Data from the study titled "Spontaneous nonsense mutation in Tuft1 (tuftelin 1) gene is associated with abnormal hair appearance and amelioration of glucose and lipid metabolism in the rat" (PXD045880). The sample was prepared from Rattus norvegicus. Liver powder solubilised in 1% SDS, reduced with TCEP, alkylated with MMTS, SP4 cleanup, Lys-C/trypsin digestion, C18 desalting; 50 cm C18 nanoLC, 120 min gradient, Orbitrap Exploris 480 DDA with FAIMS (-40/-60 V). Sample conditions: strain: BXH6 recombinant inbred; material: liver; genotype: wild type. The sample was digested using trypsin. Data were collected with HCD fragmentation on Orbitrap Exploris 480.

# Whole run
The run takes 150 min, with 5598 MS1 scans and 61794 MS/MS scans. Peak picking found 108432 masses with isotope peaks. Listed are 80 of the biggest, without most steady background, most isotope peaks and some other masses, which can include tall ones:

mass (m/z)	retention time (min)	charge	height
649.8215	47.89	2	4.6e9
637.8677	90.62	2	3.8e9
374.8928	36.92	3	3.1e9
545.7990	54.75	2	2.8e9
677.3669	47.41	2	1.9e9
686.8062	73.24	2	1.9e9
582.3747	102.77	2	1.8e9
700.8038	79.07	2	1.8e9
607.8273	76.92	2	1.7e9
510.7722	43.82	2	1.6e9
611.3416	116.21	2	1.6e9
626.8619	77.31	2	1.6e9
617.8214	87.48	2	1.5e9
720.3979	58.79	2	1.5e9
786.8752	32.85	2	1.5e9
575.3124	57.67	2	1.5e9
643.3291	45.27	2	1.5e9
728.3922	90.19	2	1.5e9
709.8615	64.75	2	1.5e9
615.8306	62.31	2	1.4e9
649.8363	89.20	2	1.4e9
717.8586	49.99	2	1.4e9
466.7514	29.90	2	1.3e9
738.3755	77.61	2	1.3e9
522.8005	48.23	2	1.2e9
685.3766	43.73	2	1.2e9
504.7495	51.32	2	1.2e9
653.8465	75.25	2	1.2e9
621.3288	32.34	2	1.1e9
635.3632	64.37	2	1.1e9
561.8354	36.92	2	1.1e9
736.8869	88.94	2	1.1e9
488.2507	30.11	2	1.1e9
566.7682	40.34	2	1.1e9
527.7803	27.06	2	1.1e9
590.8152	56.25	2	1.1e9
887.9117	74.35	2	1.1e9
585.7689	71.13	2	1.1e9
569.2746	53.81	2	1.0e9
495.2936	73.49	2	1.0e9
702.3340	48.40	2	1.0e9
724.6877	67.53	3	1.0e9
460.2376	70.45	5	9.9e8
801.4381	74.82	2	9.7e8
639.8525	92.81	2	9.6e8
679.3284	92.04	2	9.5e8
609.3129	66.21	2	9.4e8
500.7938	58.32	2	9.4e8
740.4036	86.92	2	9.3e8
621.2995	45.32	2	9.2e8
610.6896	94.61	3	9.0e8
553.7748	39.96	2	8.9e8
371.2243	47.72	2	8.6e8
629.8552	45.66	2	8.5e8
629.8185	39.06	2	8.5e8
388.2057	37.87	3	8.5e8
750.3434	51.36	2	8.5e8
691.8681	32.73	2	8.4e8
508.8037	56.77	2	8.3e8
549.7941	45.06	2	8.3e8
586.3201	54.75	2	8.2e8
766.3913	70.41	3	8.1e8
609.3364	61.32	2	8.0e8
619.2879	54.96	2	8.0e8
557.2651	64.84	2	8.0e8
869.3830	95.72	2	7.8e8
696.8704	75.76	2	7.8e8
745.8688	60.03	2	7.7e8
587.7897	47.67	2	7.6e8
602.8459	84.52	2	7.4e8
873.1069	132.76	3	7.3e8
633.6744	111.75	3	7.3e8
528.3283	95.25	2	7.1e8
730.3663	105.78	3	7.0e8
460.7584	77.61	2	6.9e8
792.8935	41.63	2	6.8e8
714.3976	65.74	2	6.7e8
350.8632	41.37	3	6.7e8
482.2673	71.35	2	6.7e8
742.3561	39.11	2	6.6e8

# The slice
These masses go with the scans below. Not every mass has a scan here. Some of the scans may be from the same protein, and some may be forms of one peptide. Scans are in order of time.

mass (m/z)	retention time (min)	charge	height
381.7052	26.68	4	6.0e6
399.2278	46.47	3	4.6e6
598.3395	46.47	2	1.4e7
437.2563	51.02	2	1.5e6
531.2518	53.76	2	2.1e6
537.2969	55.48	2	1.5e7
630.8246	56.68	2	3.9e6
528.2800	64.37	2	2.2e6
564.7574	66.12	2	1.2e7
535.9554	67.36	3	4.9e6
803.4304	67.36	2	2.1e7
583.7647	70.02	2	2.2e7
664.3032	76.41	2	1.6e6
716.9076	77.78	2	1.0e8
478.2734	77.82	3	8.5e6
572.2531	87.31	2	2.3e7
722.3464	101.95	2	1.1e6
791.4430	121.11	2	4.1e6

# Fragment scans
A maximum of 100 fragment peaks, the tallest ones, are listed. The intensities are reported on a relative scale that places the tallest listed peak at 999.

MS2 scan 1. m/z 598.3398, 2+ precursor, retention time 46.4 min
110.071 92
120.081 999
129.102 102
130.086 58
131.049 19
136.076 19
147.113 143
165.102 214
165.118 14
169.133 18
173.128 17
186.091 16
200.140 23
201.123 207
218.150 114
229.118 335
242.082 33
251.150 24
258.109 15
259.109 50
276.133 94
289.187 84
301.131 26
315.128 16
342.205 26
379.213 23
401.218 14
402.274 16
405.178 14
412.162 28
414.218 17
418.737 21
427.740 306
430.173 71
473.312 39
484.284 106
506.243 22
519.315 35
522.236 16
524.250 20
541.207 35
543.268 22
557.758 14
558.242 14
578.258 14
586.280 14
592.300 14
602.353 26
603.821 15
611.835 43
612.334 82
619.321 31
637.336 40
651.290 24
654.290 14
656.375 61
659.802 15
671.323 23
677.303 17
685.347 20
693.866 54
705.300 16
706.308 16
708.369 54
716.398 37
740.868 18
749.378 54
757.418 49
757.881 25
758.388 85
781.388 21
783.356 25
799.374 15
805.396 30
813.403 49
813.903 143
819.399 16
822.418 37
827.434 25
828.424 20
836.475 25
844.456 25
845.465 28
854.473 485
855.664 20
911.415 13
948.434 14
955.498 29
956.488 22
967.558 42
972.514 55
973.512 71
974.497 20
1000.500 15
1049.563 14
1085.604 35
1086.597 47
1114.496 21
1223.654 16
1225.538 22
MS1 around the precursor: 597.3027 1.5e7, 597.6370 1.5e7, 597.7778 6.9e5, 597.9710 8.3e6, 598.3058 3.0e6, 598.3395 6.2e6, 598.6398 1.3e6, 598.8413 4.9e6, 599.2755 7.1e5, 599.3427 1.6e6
Candidate sequences: {"DLLPTHSTIAK": "99%"}
Source protein: Methylcrotonoyl-CoA carboxylase subunit alpha, mitochondrial (Mccc1, Q5I0C3)
Annotation: {"147.113": "y1", "218.150": "y2", "519.315": "y5", "656.375": "y6", "757.418": "y7", "379.213": "y7(2+)", "854.473": "y8", "427.740": "y8(2+)", "967.558": "y9", "484.284": "y9(2+)", "229.118": "b2", "342.205": "b3", "1049.563": "b10", "129.102": "y1-18", "130.086": "y1-17", "200.140": "y2-18", "418.737": "y8-18(2+)", "201.123": "a2", "524.250": "PTHST internal", "110.071": "imm. H"}

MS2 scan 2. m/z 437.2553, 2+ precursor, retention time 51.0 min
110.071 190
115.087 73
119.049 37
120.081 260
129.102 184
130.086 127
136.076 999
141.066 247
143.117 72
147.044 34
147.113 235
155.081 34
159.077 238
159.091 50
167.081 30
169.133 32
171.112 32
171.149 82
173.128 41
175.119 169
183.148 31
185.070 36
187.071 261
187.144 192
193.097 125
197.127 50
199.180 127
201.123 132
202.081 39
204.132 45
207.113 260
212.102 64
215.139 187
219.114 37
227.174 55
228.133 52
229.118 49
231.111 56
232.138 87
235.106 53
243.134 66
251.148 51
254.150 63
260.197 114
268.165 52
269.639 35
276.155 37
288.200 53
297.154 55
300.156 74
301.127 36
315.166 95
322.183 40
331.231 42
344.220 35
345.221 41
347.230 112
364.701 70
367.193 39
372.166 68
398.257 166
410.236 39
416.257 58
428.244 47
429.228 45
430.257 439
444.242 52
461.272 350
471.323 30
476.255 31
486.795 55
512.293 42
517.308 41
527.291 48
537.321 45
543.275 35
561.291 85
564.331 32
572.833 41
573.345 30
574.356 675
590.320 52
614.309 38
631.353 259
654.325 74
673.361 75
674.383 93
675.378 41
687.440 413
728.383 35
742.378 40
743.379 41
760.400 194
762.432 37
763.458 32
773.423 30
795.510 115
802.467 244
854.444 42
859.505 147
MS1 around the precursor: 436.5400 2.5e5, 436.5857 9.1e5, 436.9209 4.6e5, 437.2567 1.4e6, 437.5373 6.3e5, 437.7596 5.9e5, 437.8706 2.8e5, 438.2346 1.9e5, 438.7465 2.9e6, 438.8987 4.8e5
Candidate sequences: {"ADIINSLK": "99%"}
Source protein: Damage-control phosphatase ARMT1 (Armt1, Q6AYT5)
Annotation: {"147.113": "y1", "260.197": "y2", "347.230": "y3", "461.272": "y4", "574.356": "y5", "687.440": "y6", "344.220": "y6(2+)", "802.467": "y7", "187.071": "b2", "300.156": "b3", "614.309": "b6", "129.102": "y1-18", "130.086": "y1-17", "444.242": "y4-17", "159.077": "a2", "297.154": "INS-18 internal", "315.166": "INS internal"}

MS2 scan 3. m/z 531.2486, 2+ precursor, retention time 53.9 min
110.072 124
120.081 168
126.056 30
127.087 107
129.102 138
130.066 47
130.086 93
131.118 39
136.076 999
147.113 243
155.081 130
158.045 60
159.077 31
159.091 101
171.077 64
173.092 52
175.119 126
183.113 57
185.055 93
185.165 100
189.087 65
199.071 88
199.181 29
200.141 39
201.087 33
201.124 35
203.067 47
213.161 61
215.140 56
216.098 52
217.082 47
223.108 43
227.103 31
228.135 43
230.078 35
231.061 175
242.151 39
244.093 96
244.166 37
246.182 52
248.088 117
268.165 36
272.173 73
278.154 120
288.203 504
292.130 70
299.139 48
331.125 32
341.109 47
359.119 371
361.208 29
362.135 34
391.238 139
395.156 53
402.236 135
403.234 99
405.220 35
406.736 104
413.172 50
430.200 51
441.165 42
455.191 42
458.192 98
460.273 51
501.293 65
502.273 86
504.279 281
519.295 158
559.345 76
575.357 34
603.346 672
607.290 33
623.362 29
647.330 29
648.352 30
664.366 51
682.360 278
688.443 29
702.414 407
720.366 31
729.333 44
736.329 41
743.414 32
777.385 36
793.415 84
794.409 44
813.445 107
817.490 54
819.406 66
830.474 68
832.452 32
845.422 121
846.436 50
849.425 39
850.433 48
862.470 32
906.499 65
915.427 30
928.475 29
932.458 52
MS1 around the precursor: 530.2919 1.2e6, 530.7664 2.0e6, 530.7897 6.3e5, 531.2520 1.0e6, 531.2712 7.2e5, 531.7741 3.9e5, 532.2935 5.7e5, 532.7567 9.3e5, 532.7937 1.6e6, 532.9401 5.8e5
Candidate sequences: {"ESYYQLMK": "90%"}
Source protein: Spermidine synthase (Srm, M0RCX8)
Annotation: {"147.113": "y1", "278.154": "y2", "391.238": "y3", "519.295": "y4", "682.360": "y5", "845.422": "y6", "932.458": "y7", "217.082": "b2", "129.102": "y1-18", "130.086": "y1-17", "502.273": "y4-17", "915.427": "y7-17", "199.071": "b2-18", "362.135": "b3-18", "189.087": "a2", "455.191": "YYQ internal", "136.076": "imm. Y"}
Looks chimeric with: GPLEYVPSAK [z=2] - b2 155.081, b3 268.165, y4 402.236, y6 664.366, y7 793.415, y8 906.499

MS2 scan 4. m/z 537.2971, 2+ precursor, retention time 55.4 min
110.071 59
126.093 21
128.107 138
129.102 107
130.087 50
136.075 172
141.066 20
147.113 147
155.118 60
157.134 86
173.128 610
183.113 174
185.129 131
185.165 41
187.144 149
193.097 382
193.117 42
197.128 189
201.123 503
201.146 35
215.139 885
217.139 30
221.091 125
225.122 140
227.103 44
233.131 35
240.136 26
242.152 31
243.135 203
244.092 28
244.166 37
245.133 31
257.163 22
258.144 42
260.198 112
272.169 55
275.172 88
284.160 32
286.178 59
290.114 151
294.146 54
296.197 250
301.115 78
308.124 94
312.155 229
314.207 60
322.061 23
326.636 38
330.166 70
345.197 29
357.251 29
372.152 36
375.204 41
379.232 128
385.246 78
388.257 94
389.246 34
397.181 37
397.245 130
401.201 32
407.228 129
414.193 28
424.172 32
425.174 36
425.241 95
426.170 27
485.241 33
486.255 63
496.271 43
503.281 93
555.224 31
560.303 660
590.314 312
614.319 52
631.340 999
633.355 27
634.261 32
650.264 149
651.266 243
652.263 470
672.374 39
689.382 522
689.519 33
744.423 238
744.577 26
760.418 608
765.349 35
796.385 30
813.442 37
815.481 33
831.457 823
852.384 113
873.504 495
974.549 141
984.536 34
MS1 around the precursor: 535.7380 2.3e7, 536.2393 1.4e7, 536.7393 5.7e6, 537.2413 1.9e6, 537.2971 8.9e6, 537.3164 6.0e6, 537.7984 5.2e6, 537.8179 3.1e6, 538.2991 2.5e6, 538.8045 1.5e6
Candidate sequences: {"ELSLAGNELK": "99%"}
Source protein: Ribonuclease inhibitor (Rnh1, P29315)
Annotation: {"147.113": "y1", "260.198": "y2", "389.246": "y3", "503.281": "y4", "560.303": "y5", "631.340": "y6", "744.423": "y7", "831.457": "y8", "243.135": "b2", "330.166": "b3", "129.102": "y1-18", "130.087": "y1-17", "486.255": "y4-17", "614.319": "y6-17", "813.442": "y8-18", "407.228": "y8-18(2+)", "225.122": "b2-18", "312.155": "b3-18", "425.241": "b4-18", "496.271": "b5-18", "796.385": "b8-18", "215.139": "a2", "242.152": "LAG internal", "296.197": "LSL-18 internal", "301.115": "GNE internal", "314.207": "LSL internal", "372.152": "AGNE internal", "385.246": "LSLA internal"}

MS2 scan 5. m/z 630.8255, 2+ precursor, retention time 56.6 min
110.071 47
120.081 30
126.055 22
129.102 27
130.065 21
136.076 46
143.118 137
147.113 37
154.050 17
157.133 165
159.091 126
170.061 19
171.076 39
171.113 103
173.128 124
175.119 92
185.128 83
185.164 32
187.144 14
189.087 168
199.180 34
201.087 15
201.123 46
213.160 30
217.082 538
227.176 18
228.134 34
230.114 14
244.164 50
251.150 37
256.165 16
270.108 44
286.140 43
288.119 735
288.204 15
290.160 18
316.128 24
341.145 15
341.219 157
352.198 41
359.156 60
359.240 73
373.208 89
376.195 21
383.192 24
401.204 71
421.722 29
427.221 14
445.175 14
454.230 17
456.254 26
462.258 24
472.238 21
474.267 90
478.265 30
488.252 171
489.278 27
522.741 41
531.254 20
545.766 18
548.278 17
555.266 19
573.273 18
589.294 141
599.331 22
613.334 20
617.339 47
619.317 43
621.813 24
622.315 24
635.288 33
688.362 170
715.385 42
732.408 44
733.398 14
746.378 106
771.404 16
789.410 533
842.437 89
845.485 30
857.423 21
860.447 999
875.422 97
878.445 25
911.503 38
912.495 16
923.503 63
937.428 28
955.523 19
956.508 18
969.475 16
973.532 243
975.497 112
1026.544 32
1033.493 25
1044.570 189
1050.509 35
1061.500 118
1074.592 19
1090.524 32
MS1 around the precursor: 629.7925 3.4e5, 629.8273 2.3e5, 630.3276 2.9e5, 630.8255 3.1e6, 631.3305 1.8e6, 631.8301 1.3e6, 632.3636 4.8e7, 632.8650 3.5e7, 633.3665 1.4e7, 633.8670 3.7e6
Candidate sequences: {"SEAIATVDDAIR": "99%"}
Source protein: Epidermal growth factor receptor kinase substrate 8-like protein 2 (Eps8l2_predicted, A6HXU8)
Annotation: {"175.119": "y1", "288.204": "y2", "359.240": "y3", "474.267": "y4", "589.294": "y5", "688.362": "y6", "789.410": "y7", "860.447": "y8", "973.532": "y9", "1044.570": "y10", "217.082": "b2", "288.119": "b3", "401.204": "b4", "472.238": "b5", "456.254": "y4-18", "771.404": "y7-18", "842.437": "y8-18", "421.722": "y8-18(2+)", "955.523": "y9-18", "956.508": "y9-17", "478.265": "y9-18(2+)", "270.108": "b3-18", "383.192": "b4-18", "454.230": "b5-18", "189.087": "a2", "373.208": "a4", "622.315": "p-17(2+)", "157.133": "AI-28 internal", "173.128": "TV-28 internal", "185.128": "AI internal", "201.087": "EA internal", "201.123": "TV internal", "256.165": "AIA internal"}
Looks chimeric with: GLDPYNM[+15.9949]LPPK [z=2] - y1 147.113, b2 171.113, y2 244.164, b3 286.140, y3 341.219, y6 715.385, y7 878.445, y8 975.497, y9 1090.524

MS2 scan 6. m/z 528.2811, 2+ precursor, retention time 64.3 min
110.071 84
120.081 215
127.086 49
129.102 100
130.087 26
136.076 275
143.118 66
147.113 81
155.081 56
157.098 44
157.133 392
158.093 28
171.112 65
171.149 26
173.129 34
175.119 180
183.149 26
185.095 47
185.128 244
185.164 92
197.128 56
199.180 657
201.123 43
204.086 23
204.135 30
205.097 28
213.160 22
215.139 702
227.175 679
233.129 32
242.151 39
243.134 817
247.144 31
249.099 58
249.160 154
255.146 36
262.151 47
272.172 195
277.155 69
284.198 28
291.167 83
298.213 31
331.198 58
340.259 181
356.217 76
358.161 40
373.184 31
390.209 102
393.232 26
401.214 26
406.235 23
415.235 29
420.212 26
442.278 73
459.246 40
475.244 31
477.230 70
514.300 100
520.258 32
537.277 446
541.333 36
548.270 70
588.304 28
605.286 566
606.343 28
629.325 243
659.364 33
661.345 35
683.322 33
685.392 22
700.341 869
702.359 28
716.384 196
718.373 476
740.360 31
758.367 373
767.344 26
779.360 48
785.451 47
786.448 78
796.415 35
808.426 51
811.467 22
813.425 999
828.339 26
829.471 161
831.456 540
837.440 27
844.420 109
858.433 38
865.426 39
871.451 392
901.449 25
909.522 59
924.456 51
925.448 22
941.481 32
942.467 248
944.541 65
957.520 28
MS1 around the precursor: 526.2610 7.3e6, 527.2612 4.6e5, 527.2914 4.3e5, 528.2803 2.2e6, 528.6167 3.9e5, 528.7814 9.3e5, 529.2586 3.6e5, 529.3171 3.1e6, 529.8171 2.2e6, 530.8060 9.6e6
Candidate sequences: {"LEIYFQSR": "99%"}
Source protein: E3 ubiquitin-protein ligase (Dtx3l, D3Z8X6)
Annotation: {"175.119": "y1", "262.151": "y2", "390.209": "y3", "537.277": "y4", "700.341": "y5", "813.425": "y6", "942.467": "y7", "243.134": "b2", "356.217": "b3", "158.093": "y1-17", "373.184": "y3-17", "924.456": "y7-18", "925.448": "y7-17", "215.139": "a2", "120.081": "imm. F", "136.076": "imm. Y"}
Looks chimeric with: AIIEDLEPR [z=2] - b2 185.128, y2 272.172, b3 298.213, y3 401.214, y4 514.300, y5 629.325, y6 758.367, y7 871.451

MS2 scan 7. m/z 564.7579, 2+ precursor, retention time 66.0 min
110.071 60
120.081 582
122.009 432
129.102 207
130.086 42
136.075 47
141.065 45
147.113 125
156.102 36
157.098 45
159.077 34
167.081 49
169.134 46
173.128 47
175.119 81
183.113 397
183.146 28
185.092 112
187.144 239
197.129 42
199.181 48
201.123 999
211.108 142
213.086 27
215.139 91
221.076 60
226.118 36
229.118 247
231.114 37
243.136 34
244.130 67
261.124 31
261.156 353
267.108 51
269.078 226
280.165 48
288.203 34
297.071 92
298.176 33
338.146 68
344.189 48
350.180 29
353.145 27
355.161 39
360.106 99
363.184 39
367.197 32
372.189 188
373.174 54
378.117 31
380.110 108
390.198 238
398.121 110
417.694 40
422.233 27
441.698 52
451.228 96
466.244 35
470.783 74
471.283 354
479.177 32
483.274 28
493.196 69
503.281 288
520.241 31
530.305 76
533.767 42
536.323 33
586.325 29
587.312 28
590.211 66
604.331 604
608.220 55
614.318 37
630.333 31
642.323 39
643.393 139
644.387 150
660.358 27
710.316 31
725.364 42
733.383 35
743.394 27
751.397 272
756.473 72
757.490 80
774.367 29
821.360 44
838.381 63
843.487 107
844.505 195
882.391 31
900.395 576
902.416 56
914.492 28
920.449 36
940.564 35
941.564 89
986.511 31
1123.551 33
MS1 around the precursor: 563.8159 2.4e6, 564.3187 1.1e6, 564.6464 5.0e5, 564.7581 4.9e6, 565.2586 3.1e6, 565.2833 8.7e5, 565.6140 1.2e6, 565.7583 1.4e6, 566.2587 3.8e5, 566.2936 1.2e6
Candidate sequences: {"EVC[+45.9877]FTIENK": "99%"}
Source protein: Staphylococcal nuclease domain-containing protein 1 (Snd1, Q66X93)
Annotation: {"147.113": "y1", "261.156": "y2", "390.198": "y3", "503.281": "y4", "604.331": "y5", "751.397": "y6", "900.395": "y7", "229.118": "b2", "378.117": "b3", "129.102": "y1-18", "130.086": "y1-17", "244.130": "y2-17", "372.189": "y3-18", "373.174": "y3-17", "243.136": "y4-18(2+)", "586.325": "y5-18", "733.383": "y6-18", "367.197": "y6-18(2+)", "882.391": "y7-18", "441.698": "y7-18(2+)", "211.108": "b2-18", "360.106": "b3-18", "608.220": "b5-18", "201.123": "a2", "187.144": "TI-28 internal", "197.129": "TI-18 internal", "215.139": "TI internal", "269.078": "C[+45.9877]F-28 internal", "297.071": "C[+45.9877]F internal", "380.110": "C[+45.9877]FT-18 internal", "398.121": "C[+45.9877]FT internal", "120.081": "imm. F"}

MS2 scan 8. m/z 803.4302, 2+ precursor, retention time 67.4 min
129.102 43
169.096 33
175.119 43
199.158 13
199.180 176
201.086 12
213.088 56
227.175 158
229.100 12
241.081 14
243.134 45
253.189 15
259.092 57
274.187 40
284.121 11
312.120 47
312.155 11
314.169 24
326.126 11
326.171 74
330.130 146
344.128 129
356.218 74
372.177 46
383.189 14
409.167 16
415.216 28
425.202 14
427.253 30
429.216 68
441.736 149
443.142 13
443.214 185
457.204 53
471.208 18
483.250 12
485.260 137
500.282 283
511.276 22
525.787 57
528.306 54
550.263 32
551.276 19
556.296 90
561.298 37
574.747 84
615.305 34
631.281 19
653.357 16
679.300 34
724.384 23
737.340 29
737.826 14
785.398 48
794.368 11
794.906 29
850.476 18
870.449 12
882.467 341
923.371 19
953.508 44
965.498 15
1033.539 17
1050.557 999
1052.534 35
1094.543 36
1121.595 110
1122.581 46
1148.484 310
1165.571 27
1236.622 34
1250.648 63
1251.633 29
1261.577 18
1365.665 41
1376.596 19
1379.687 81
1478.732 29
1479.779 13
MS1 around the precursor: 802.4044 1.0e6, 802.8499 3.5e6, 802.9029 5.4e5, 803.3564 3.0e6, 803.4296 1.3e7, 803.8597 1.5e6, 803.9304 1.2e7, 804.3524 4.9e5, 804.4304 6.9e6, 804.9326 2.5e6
Candidate sequences: {"IIEEAPAPGIDPEVR": "99%"}
Source protein: Methylcrotonoyl-CoA carboxylase subunit alpha, mitochondrial (Mccc1, Q5I0C3)
Annotation: {"175.119": "y1", "274.187": "y2", "500.282": "y4", "615.305": "y5", "882.467": "y8", "441.736": "y8(2+)", "953.508": "y9", "1050.557": "y10", "525.787": "y10(2+)", "1121.595": "y11", "561.298": "y11(2+)", "1250.648": "y12", "1379.687": "y13", "227.175": "b2", "356.218": "b3", "485.260": "b4", "556.296": "b5", "653.357": "b6", "724.384": "b7", "483.250": "y4-17", "1033.539": "y10-17", "199.180": "a2", "528.306": "a5", "794.906": "p-17(2+)", "169.096": "AP internal", "201.086": "EA internal", "213.088": "DP internal", "241.081": "EE-18 internal", "243.134": "IE internal", "259.092": "EE internal", "312.120": "EEA-18 internal", "326.171": "IDP internal", "330.130": "EEA internal", "372.177": "IEE internal", "383.189": "PGID internal", "443.214": "IEEA internal"}
Looks chimeric with: MPDLPGAEDEPYDR [z=2] - b2 229.100, b3 344.128, y4 550.263, y5 679.300, y7 923.371, y10 1148.484, y11 1261.577, y12 1376.596

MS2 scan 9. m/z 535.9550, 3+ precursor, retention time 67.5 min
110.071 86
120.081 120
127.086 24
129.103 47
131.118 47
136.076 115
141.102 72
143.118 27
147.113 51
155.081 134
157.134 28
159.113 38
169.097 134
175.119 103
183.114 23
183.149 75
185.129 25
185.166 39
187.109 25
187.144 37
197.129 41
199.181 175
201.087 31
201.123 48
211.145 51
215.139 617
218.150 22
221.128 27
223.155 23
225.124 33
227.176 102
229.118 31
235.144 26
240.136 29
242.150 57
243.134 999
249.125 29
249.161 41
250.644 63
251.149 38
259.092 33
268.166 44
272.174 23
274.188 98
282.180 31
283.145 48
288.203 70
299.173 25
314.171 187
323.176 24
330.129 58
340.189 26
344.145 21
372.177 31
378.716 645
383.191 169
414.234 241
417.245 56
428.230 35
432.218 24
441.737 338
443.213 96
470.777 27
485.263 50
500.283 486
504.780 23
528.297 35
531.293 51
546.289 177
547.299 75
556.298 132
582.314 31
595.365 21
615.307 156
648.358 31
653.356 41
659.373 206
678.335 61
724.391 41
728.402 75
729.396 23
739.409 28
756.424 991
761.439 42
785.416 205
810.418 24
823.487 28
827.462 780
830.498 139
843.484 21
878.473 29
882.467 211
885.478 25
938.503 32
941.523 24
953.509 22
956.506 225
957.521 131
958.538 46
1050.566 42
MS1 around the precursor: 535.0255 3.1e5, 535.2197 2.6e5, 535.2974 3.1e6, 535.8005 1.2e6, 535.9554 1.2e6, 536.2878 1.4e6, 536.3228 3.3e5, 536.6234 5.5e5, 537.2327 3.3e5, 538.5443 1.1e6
Same neutral mass as scan 8, at another charge and at about the same time. Recurring here: that scan's y1, y2, y4, y5, y8, y8(2+), y9 and y10.
Candidate sequences: {"IIEEAPAPGIDPEVR": "99%"}
Source protein: Methylcrotonoyl-CoA carboxylase subunit alpha, mitochondrial (Mccc1, Q5I0C3)
Annotation: {"175.119": "y1", "274.188": "y2", "500.283": "y4", "250.644": "y4(2+)", "615.307": "y5", "728.402": "y6", "785.416": "y7", "882.467": "y8", "441.737": "y8(2+)", "953.509": "y9", "1050.566": "y10", "227.176": "b2", "485.263": "b4", "556.298": "b5", "653.356": "b6", "724.391": "b7", "878.473": "b9", "199.181": "a2", "240.136": "APA internal", "268.166": "PGI internal", "330.129": "EEA internal", "372.177": "IEE internal", "383.191": "PGID internal", "443.213": "IEEA internal"}

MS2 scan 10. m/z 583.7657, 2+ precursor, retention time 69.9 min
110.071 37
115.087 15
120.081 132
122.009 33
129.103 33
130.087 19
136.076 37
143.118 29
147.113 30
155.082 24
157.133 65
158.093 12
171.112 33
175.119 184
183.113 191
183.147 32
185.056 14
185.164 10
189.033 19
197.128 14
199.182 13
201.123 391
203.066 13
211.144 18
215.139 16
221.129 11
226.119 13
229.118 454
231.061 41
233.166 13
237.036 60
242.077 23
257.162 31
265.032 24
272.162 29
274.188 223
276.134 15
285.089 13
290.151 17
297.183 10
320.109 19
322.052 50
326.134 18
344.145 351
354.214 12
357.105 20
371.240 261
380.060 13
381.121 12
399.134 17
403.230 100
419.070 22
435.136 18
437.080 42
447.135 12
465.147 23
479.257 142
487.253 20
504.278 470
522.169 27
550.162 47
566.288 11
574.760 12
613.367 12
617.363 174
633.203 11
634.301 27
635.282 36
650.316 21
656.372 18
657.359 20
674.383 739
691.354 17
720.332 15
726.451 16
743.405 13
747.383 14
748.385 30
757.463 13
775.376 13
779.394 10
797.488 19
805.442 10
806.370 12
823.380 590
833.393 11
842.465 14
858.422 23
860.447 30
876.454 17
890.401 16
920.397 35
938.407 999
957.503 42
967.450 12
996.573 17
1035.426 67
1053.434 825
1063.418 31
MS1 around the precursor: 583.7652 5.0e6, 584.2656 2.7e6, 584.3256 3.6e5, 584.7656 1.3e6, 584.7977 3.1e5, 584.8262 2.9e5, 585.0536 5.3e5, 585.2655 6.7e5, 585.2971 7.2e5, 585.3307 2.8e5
Candidate sequences: {"LDDC[+45.9877]GLTEVR": "99%"}
Source protein: Ribonuclease inhibitor (Rnh1, P29315)
Annotation: {"175.119": "y1", "274.188": "y2", "403.230": "y3", "504.278": "y4", "617.363": "y5", "674.383": "y6", "823.380": "y7", "938.407": "y8", "1053.434": "y9", "229.118": "b2", "344.145": "b3", "550.162": "b5", "158.093": "y1-17", "257.162": "y2-17", "487.253": "y4-17", "656.372": "y6-18", "657.359": "y6-17", "920.397": "y8-18", "1035.426": "y9-18", "326.134": "b3-18", "201.123": "a2", "522.169": "a5", "574.760": "p-18(2+)", "143.118": "GL-28 internal", "171.112": "GL internal", "197.128": "LT-18 internal", "203.066": "DD-28 internal", "215.139": "LT internal", "231.061": "DD internal", "237.036": "DC[+45.9877]-28 internal", "265.032": "DC[+45.9877] internal", "272.162": "GLT internal", "320.109": "C[+45.9877]GL internal", "322.052": "DC[+45.9877]G internal", "380.060": "DDC[+45.9877] internal", "435.136": "DC[+45.9877]GL internal", "437.080": "DDC[+45.9877]G internal"}

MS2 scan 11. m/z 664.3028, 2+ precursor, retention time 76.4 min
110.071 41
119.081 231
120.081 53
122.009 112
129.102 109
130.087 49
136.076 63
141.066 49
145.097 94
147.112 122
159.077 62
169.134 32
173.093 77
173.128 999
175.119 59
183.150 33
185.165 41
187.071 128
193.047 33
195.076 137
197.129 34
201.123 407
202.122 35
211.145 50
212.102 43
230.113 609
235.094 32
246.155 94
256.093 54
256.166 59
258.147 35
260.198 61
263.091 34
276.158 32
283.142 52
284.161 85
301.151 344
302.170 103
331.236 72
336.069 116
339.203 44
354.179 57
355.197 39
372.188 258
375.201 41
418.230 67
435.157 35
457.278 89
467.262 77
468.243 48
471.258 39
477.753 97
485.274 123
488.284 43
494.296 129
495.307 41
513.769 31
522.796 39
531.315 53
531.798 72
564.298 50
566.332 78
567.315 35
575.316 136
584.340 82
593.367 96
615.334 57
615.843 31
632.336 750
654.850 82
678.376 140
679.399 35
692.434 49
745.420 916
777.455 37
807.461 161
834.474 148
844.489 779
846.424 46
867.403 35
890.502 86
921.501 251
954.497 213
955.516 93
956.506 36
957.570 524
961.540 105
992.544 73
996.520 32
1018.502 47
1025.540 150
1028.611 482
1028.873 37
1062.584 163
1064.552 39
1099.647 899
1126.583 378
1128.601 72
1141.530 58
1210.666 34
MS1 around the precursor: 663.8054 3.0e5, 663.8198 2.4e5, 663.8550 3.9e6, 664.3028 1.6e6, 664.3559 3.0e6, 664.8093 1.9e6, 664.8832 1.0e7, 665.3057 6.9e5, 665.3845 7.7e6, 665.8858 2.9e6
Candidate sequences: {"ADC[+45.9877]ASGVFLAAEK": "90%"}
Source protein: AP-1 complex subunit gamma (Ap1g1, A0A8I5Y697)
Annotation: {"147.112": "y1", "276.158": "y2", "418.230": "y4", "531.315": "y5", "678.376": "y6", "777.455": "y7", "834.474": "y8", "921.501": "y9", "992.544": "y10", "1141.530": "y11", "187.071": "b2", "336.069": "b3", "129.102": "y1-18", "130.087": "y1-17", "258.147": "y2-18", "159.077": "a2", "120.081": "imm. F"}
Looks chimeric with: TQAALVLGSLEAR [z=2] - y1 175.119, b2 230.113, y2 246.155, b3 301.151, b4 372.188, y3 375.201, b5 485.274, y4 488.284, y5 575.316, b6 584.340, y6 632.336, y7 745.420, y8 844.489, y9 957.570, y10 1028.611, y11 1099.647

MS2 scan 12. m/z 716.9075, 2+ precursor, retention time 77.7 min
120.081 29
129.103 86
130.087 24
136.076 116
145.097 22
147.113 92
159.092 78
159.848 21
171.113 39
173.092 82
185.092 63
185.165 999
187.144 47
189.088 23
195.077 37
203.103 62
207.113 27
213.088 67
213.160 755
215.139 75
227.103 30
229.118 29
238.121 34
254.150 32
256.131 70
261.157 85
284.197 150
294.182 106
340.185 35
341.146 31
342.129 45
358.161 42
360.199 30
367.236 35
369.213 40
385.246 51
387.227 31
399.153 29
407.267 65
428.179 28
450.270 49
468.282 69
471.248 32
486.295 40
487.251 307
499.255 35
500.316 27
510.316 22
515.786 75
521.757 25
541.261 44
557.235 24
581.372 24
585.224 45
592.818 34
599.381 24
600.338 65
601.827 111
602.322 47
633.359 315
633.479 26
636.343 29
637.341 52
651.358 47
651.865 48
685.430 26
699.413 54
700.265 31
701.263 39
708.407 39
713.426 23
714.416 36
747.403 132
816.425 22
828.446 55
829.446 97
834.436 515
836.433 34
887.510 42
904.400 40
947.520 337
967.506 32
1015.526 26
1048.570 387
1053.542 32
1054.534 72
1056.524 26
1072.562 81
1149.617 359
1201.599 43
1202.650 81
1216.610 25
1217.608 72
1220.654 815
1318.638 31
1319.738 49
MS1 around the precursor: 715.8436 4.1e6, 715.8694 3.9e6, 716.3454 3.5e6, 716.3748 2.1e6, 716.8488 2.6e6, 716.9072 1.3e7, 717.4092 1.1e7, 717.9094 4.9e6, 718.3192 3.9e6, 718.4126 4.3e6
Candidate sequences: {"IVATTLSNPELFK": "99%"}
Source protein: Aspartate aminotransferase, cytoplasmic (Got1, P13221)
Annotation: {"147.113": "y1", "294.182": "y2", "407.267": "y3", "633.359": "y5", "747.403": "y6", "834.436": "y7", "947.520": "y8", "1048.570": "y9", "1149.617": "y10", "1220.654": "y11", "1319.738": "y12", "213.160": "b2", "284.197": "b3", "385.246": "b4", "486.295": "b5", "599.381": "b6", "129.103": "y1-18", "130.087": "y1-17", "816.425": "y7-18", "515.786": "y9-18(2+)", "1202.650": "y11-18", "601.827": "y11-18(2+)", "602.322": "y11-17(2+)", "651.358": "y12-18(2+)", "367.236": "b4-18", "468.282": "b5-18", "581.372": "b6-18", "185.165": "a2", "145.097": "AT-28 internal", "171.113": "VA internal", "173.092": "AT internal", "185.092": "TT-18 internal", "187.144": "TL-28 internal", "203.103": "TT internal", "215.139": "TL internal", "227.103": "PE internal", "340.185": "PEL internal", "341.146": "NPE internal", "387.227": "ATTL internal", "428.179": "SNPE internal", "120.081": "imm. F", "651.865": "y12-18(2+)+i"}

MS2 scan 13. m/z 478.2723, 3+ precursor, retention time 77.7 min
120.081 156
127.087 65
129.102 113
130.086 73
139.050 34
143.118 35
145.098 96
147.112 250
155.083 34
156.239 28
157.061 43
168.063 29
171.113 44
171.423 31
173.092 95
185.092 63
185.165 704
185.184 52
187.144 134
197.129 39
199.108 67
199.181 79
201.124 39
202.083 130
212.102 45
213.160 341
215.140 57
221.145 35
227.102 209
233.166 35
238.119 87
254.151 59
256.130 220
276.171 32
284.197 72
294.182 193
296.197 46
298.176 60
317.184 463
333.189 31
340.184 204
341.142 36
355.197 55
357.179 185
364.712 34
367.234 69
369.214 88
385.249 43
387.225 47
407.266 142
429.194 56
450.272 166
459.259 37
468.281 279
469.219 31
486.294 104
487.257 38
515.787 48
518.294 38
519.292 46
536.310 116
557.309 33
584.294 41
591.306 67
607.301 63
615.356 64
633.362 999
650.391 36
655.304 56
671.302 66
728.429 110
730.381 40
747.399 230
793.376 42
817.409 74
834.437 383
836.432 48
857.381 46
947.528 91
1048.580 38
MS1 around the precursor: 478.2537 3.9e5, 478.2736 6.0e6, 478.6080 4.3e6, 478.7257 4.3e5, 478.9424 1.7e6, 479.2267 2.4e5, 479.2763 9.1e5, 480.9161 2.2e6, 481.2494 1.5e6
Same neutral mass as scan 12, in a different charge state and at about the same time. Recurring here: scan 12's y1, y2, y3, y5, y6, y7, y8 and y9.
Candidate sequences: {"IVATTLSNPELFK": "99%"}
Source protein: Aspartate aminotransferase, cytoplasmic (Got1, P13221)
Annotation: {"147.112": "y1", "294.182": "y2", "407.266": "y3", "536.310": "y4", "633.362": "y5", "317.184": "y5(2+)", "747.399": "y6", "834.437": "y7", "947.528": "y8", "1048.580": "y9", "213.160": "b2", "284.197": "b3", "385.249": "b4", "486.294": "b5", "129.102": "y1-18", "130.086": "y1-17", "276.171": "y2-18", "518.294": "y4-18", "615.356": "y5-18", "730.381": "y6-17", "817.409": "y7-17", "515.787": "y9-18(2+)", "367.234": "b4-18", "468.281": "b5-18", "185.165": "a2", "143.118": "VA-28 internal", "145.098": "AT-28 internal", "155.083": "AT-18 internal", "171.113": "VA internal", "173.092": "AT internal", "187.144": "TL-28 internal", "197.129": "TL-18 internal", "199.108": "PE-28 internal", "201.124": "LS internal", "202.083": "SN internal", "212.102": "NP internal", "215.140": "TL internal", "227.102": "PE internal", "387.225": "ATTL internal", "487.257": "PELF internal", "120.081": "imm. F"}

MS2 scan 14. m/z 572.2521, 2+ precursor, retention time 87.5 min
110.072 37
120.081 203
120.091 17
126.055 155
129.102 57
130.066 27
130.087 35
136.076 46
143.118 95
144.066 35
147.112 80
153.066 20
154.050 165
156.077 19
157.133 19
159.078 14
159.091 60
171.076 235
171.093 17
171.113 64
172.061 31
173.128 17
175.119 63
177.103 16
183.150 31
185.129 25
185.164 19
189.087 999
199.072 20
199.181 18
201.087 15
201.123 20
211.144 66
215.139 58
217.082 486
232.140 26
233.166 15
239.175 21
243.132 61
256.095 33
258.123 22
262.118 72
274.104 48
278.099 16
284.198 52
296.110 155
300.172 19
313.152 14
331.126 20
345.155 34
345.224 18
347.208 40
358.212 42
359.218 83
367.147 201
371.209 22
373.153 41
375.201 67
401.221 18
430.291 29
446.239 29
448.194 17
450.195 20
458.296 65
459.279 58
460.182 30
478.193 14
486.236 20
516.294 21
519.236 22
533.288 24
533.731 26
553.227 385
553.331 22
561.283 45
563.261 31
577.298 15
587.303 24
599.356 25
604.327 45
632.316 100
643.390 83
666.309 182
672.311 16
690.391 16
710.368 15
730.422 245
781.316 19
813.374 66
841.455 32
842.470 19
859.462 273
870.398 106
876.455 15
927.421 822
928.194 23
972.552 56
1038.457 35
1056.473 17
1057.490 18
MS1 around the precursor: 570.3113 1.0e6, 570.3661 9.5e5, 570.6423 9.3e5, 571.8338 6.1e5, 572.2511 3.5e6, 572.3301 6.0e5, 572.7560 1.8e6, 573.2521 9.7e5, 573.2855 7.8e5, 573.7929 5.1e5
Candidate sequences: {"SEGGFIWAC[+45.9877]K": "99%"}
Source protein: Isocitrate dehydrogenase [NADP] cytoplasmic (Idh1, P41562)
Annotation: {"147.112": "y1", "296.110": "y2", "367.147": "y3", "553.227": "y4", "666.309": "y5", "813.374": "y6", "870.398": "y7", "927.421": "y8", "1056.473": "y9", "217.082": "b2", "274.104": "b3", "331.126": "b4", "478.193": "b5", "129.102": "y1-18", "130.087": "y1-17", "278.099": "y2-18", "1038.457": "y9-18", "199.072": "b2-18", "256.095": "b3-18", "460.182": "b5-18", "189.087": "a2", "258.123": "WA internal", "262.118": "GGF internal", "300.172": "IW internal", "371.209": "IWA internal", "375.201": "GGFI internal", "120.081": "imm. F", "159.091": "imm. W"}
Looks chimeric with: GLIESALNLGR [z=2] - b2 171.113, y1 175.119, y2 232.140, b3 284.198, y3 345.224, y6 643.390, y7 730.422, y8 859.462, y9 972.552

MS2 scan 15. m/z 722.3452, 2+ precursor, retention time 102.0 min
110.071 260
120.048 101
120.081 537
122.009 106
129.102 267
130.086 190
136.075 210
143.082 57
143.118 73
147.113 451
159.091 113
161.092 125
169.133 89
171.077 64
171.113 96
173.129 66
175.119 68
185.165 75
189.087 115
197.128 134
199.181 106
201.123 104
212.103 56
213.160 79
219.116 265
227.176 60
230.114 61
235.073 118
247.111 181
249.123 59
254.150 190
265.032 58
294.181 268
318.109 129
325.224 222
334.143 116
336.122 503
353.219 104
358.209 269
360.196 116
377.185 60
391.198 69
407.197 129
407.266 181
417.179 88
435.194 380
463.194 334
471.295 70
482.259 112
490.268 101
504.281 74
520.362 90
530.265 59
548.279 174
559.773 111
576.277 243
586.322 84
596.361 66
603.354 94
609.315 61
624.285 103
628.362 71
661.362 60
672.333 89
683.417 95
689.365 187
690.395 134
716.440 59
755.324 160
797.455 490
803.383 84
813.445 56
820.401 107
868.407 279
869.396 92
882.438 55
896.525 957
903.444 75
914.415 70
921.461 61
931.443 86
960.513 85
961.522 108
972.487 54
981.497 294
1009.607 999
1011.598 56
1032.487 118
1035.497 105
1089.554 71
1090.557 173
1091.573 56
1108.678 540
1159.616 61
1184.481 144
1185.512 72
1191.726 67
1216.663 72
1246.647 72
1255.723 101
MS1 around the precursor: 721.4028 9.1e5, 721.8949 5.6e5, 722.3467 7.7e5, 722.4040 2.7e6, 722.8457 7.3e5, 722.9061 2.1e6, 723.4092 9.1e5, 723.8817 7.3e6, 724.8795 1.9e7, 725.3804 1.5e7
Candidate sequences: {"[-17.0265]-QDVHLLMTNC[+45.9877]IK": "99%"}
Source protein: AP-1 complex subunit gamma (Ap1g1, A0A8I5Y697)
Annotation: {"147.113": "y1", "624.285": "y5", "755.324": "y6", "868.407": "y7", "981.497": "y8", "559.773": "y9(2+)", "609.315": "y10(2+)", "463.194": "b4", "576.277": "b5", "689.365": "b6", "820.401": "b7", "921.461": "b8", "1035.497": "b9", "1184.481": "b10", "129.102": "y1-18", "130.086": "y1-17", "672.333": "b6-17", "803.383": "b7-17", "903.444": "b8-18", "548.279": "a5", "661.362": "a6", "110.071": "imm. H"}

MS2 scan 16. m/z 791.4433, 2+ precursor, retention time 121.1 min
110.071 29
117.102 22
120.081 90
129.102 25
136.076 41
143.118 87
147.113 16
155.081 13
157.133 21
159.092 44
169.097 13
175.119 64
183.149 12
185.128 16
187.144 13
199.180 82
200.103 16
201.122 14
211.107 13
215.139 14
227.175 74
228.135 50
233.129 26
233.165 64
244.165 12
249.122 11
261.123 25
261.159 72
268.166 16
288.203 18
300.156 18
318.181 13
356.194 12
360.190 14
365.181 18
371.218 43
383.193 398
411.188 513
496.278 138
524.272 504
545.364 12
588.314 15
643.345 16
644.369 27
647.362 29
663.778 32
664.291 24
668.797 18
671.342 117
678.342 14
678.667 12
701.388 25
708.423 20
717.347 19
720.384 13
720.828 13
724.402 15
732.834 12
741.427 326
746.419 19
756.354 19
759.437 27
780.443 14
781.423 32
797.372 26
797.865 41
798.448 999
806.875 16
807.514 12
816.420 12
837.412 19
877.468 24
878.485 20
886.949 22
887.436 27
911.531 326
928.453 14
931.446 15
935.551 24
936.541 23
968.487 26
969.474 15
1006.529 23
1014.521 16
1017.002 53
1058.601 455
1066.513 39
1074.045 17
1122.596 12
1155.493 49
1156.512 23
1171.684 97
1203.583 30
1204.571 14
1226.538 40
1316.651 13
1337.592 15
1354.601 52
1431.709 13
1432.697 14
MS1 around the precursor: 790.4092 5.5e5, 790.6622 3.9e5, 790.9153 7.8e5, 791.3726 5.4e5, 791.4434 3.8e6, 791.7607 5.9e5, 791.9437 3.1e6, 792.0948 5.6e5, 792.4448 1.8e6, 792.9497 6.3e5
Candidate sequences: {"[-17.0265]-QEGIIFIGPPSTAIR": "90%"}
Source protein: Methylcrotonoyl-CoA carboxylase subunit alpha, mitochondrial (Mccc1, Q5I0C3)
Annotation: {"175.119": "y1", "288.203": "y2", "644.369": "y6", "741.427": "y7", "371.218": "y7(2+)", "798.448": "y8", "911.531": "y9", "1058.601": "y10", "1171.684": "y11", "411.188": "b4", "524.272": "b5", "671.342": "b6", "724.402": "y7-17", "780.443": "y8-18", "781.423": "y8-17", "383.193": "a4", "496.278": "a5", "643.345": "a6", "155.081": "GP internal", "157.133": "AI-28 internal", "185.128": "AI internal", "199.180": "II-28 internal", "227.175": "II internal", "233.165": "IF-28 internal", "261.159": "IF internal", "268.166": "IGP internal", "300.156": "EGI internal", "318.181": "FIG internal", "120.081": "imm. F"}

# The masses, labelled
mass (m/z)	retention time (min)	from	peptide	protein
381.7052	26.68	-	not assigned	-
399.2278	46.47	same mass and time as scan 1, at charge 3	DLLPTHSTIAK	Mccc1
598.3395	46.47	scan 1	DLLPTHSTIAK	Mccc1
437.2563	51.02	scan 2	ADIINSLK	Armt1
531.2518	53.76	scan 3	ESYYQLMK	Srm
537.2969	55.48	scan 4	ELSLAGNELK	Rnh1
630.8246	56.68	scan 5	SEAIATVDDAIR	Epidermal growth factor receptor kinase substrate 8-like protein 2 (A6HXU8)
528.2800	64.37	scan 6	LEIYFQSR	Dtx3l
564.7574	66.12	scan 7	EVC[+45.9877]FTIENK	Snd1
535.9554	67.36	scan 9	IIEEAPAPGIDPEVR	Mccc1
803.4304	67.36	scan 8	IIEEAPAPGIDPEVR	Mccc1
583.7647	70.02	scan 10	LDDC[+45.9877]GLTEVR	Rnh1
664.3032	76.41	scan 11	ADC[+45.9877]ASGVFLAAEK	Ap1g1
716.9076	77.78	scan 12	IVATTLSNPELFK	Got1
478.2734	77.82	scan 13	IVATTLSNPELFK	Got1
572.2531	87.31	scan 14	SEGGFIWAC[+45.9877]K	Idh1
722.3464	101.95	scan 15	[-17.0265]-QDVHLLMTNC[+45.9877]IK	Ap1g1
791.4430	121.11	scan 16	[-17.0265]-QEGIIFIGPPSTAIR	Mccc1

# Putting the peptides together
- Scans 1, 8, 9 and 16: 3 peptides of Methylcrotonoyl-CoA carboxylase subunit alpha, mitochondrial (Mccc1, Q5I0C3). These scans cover residues 140-154, 281-295 and 491-501 of its 715 residues.
- Scans 4 and 10: 2 peptides of Ribonuclease inhibitor (Rnh1, P29315). These scans cover residues 30-39 and 283-292 of its 456 residues.
- Scans 11 and 15: 2 peptides of AP-1 complex subunit gamma (Ap1g1, A0A8I5Y697). These scans cover residues 125-136 and 426-438 of its 850 residues.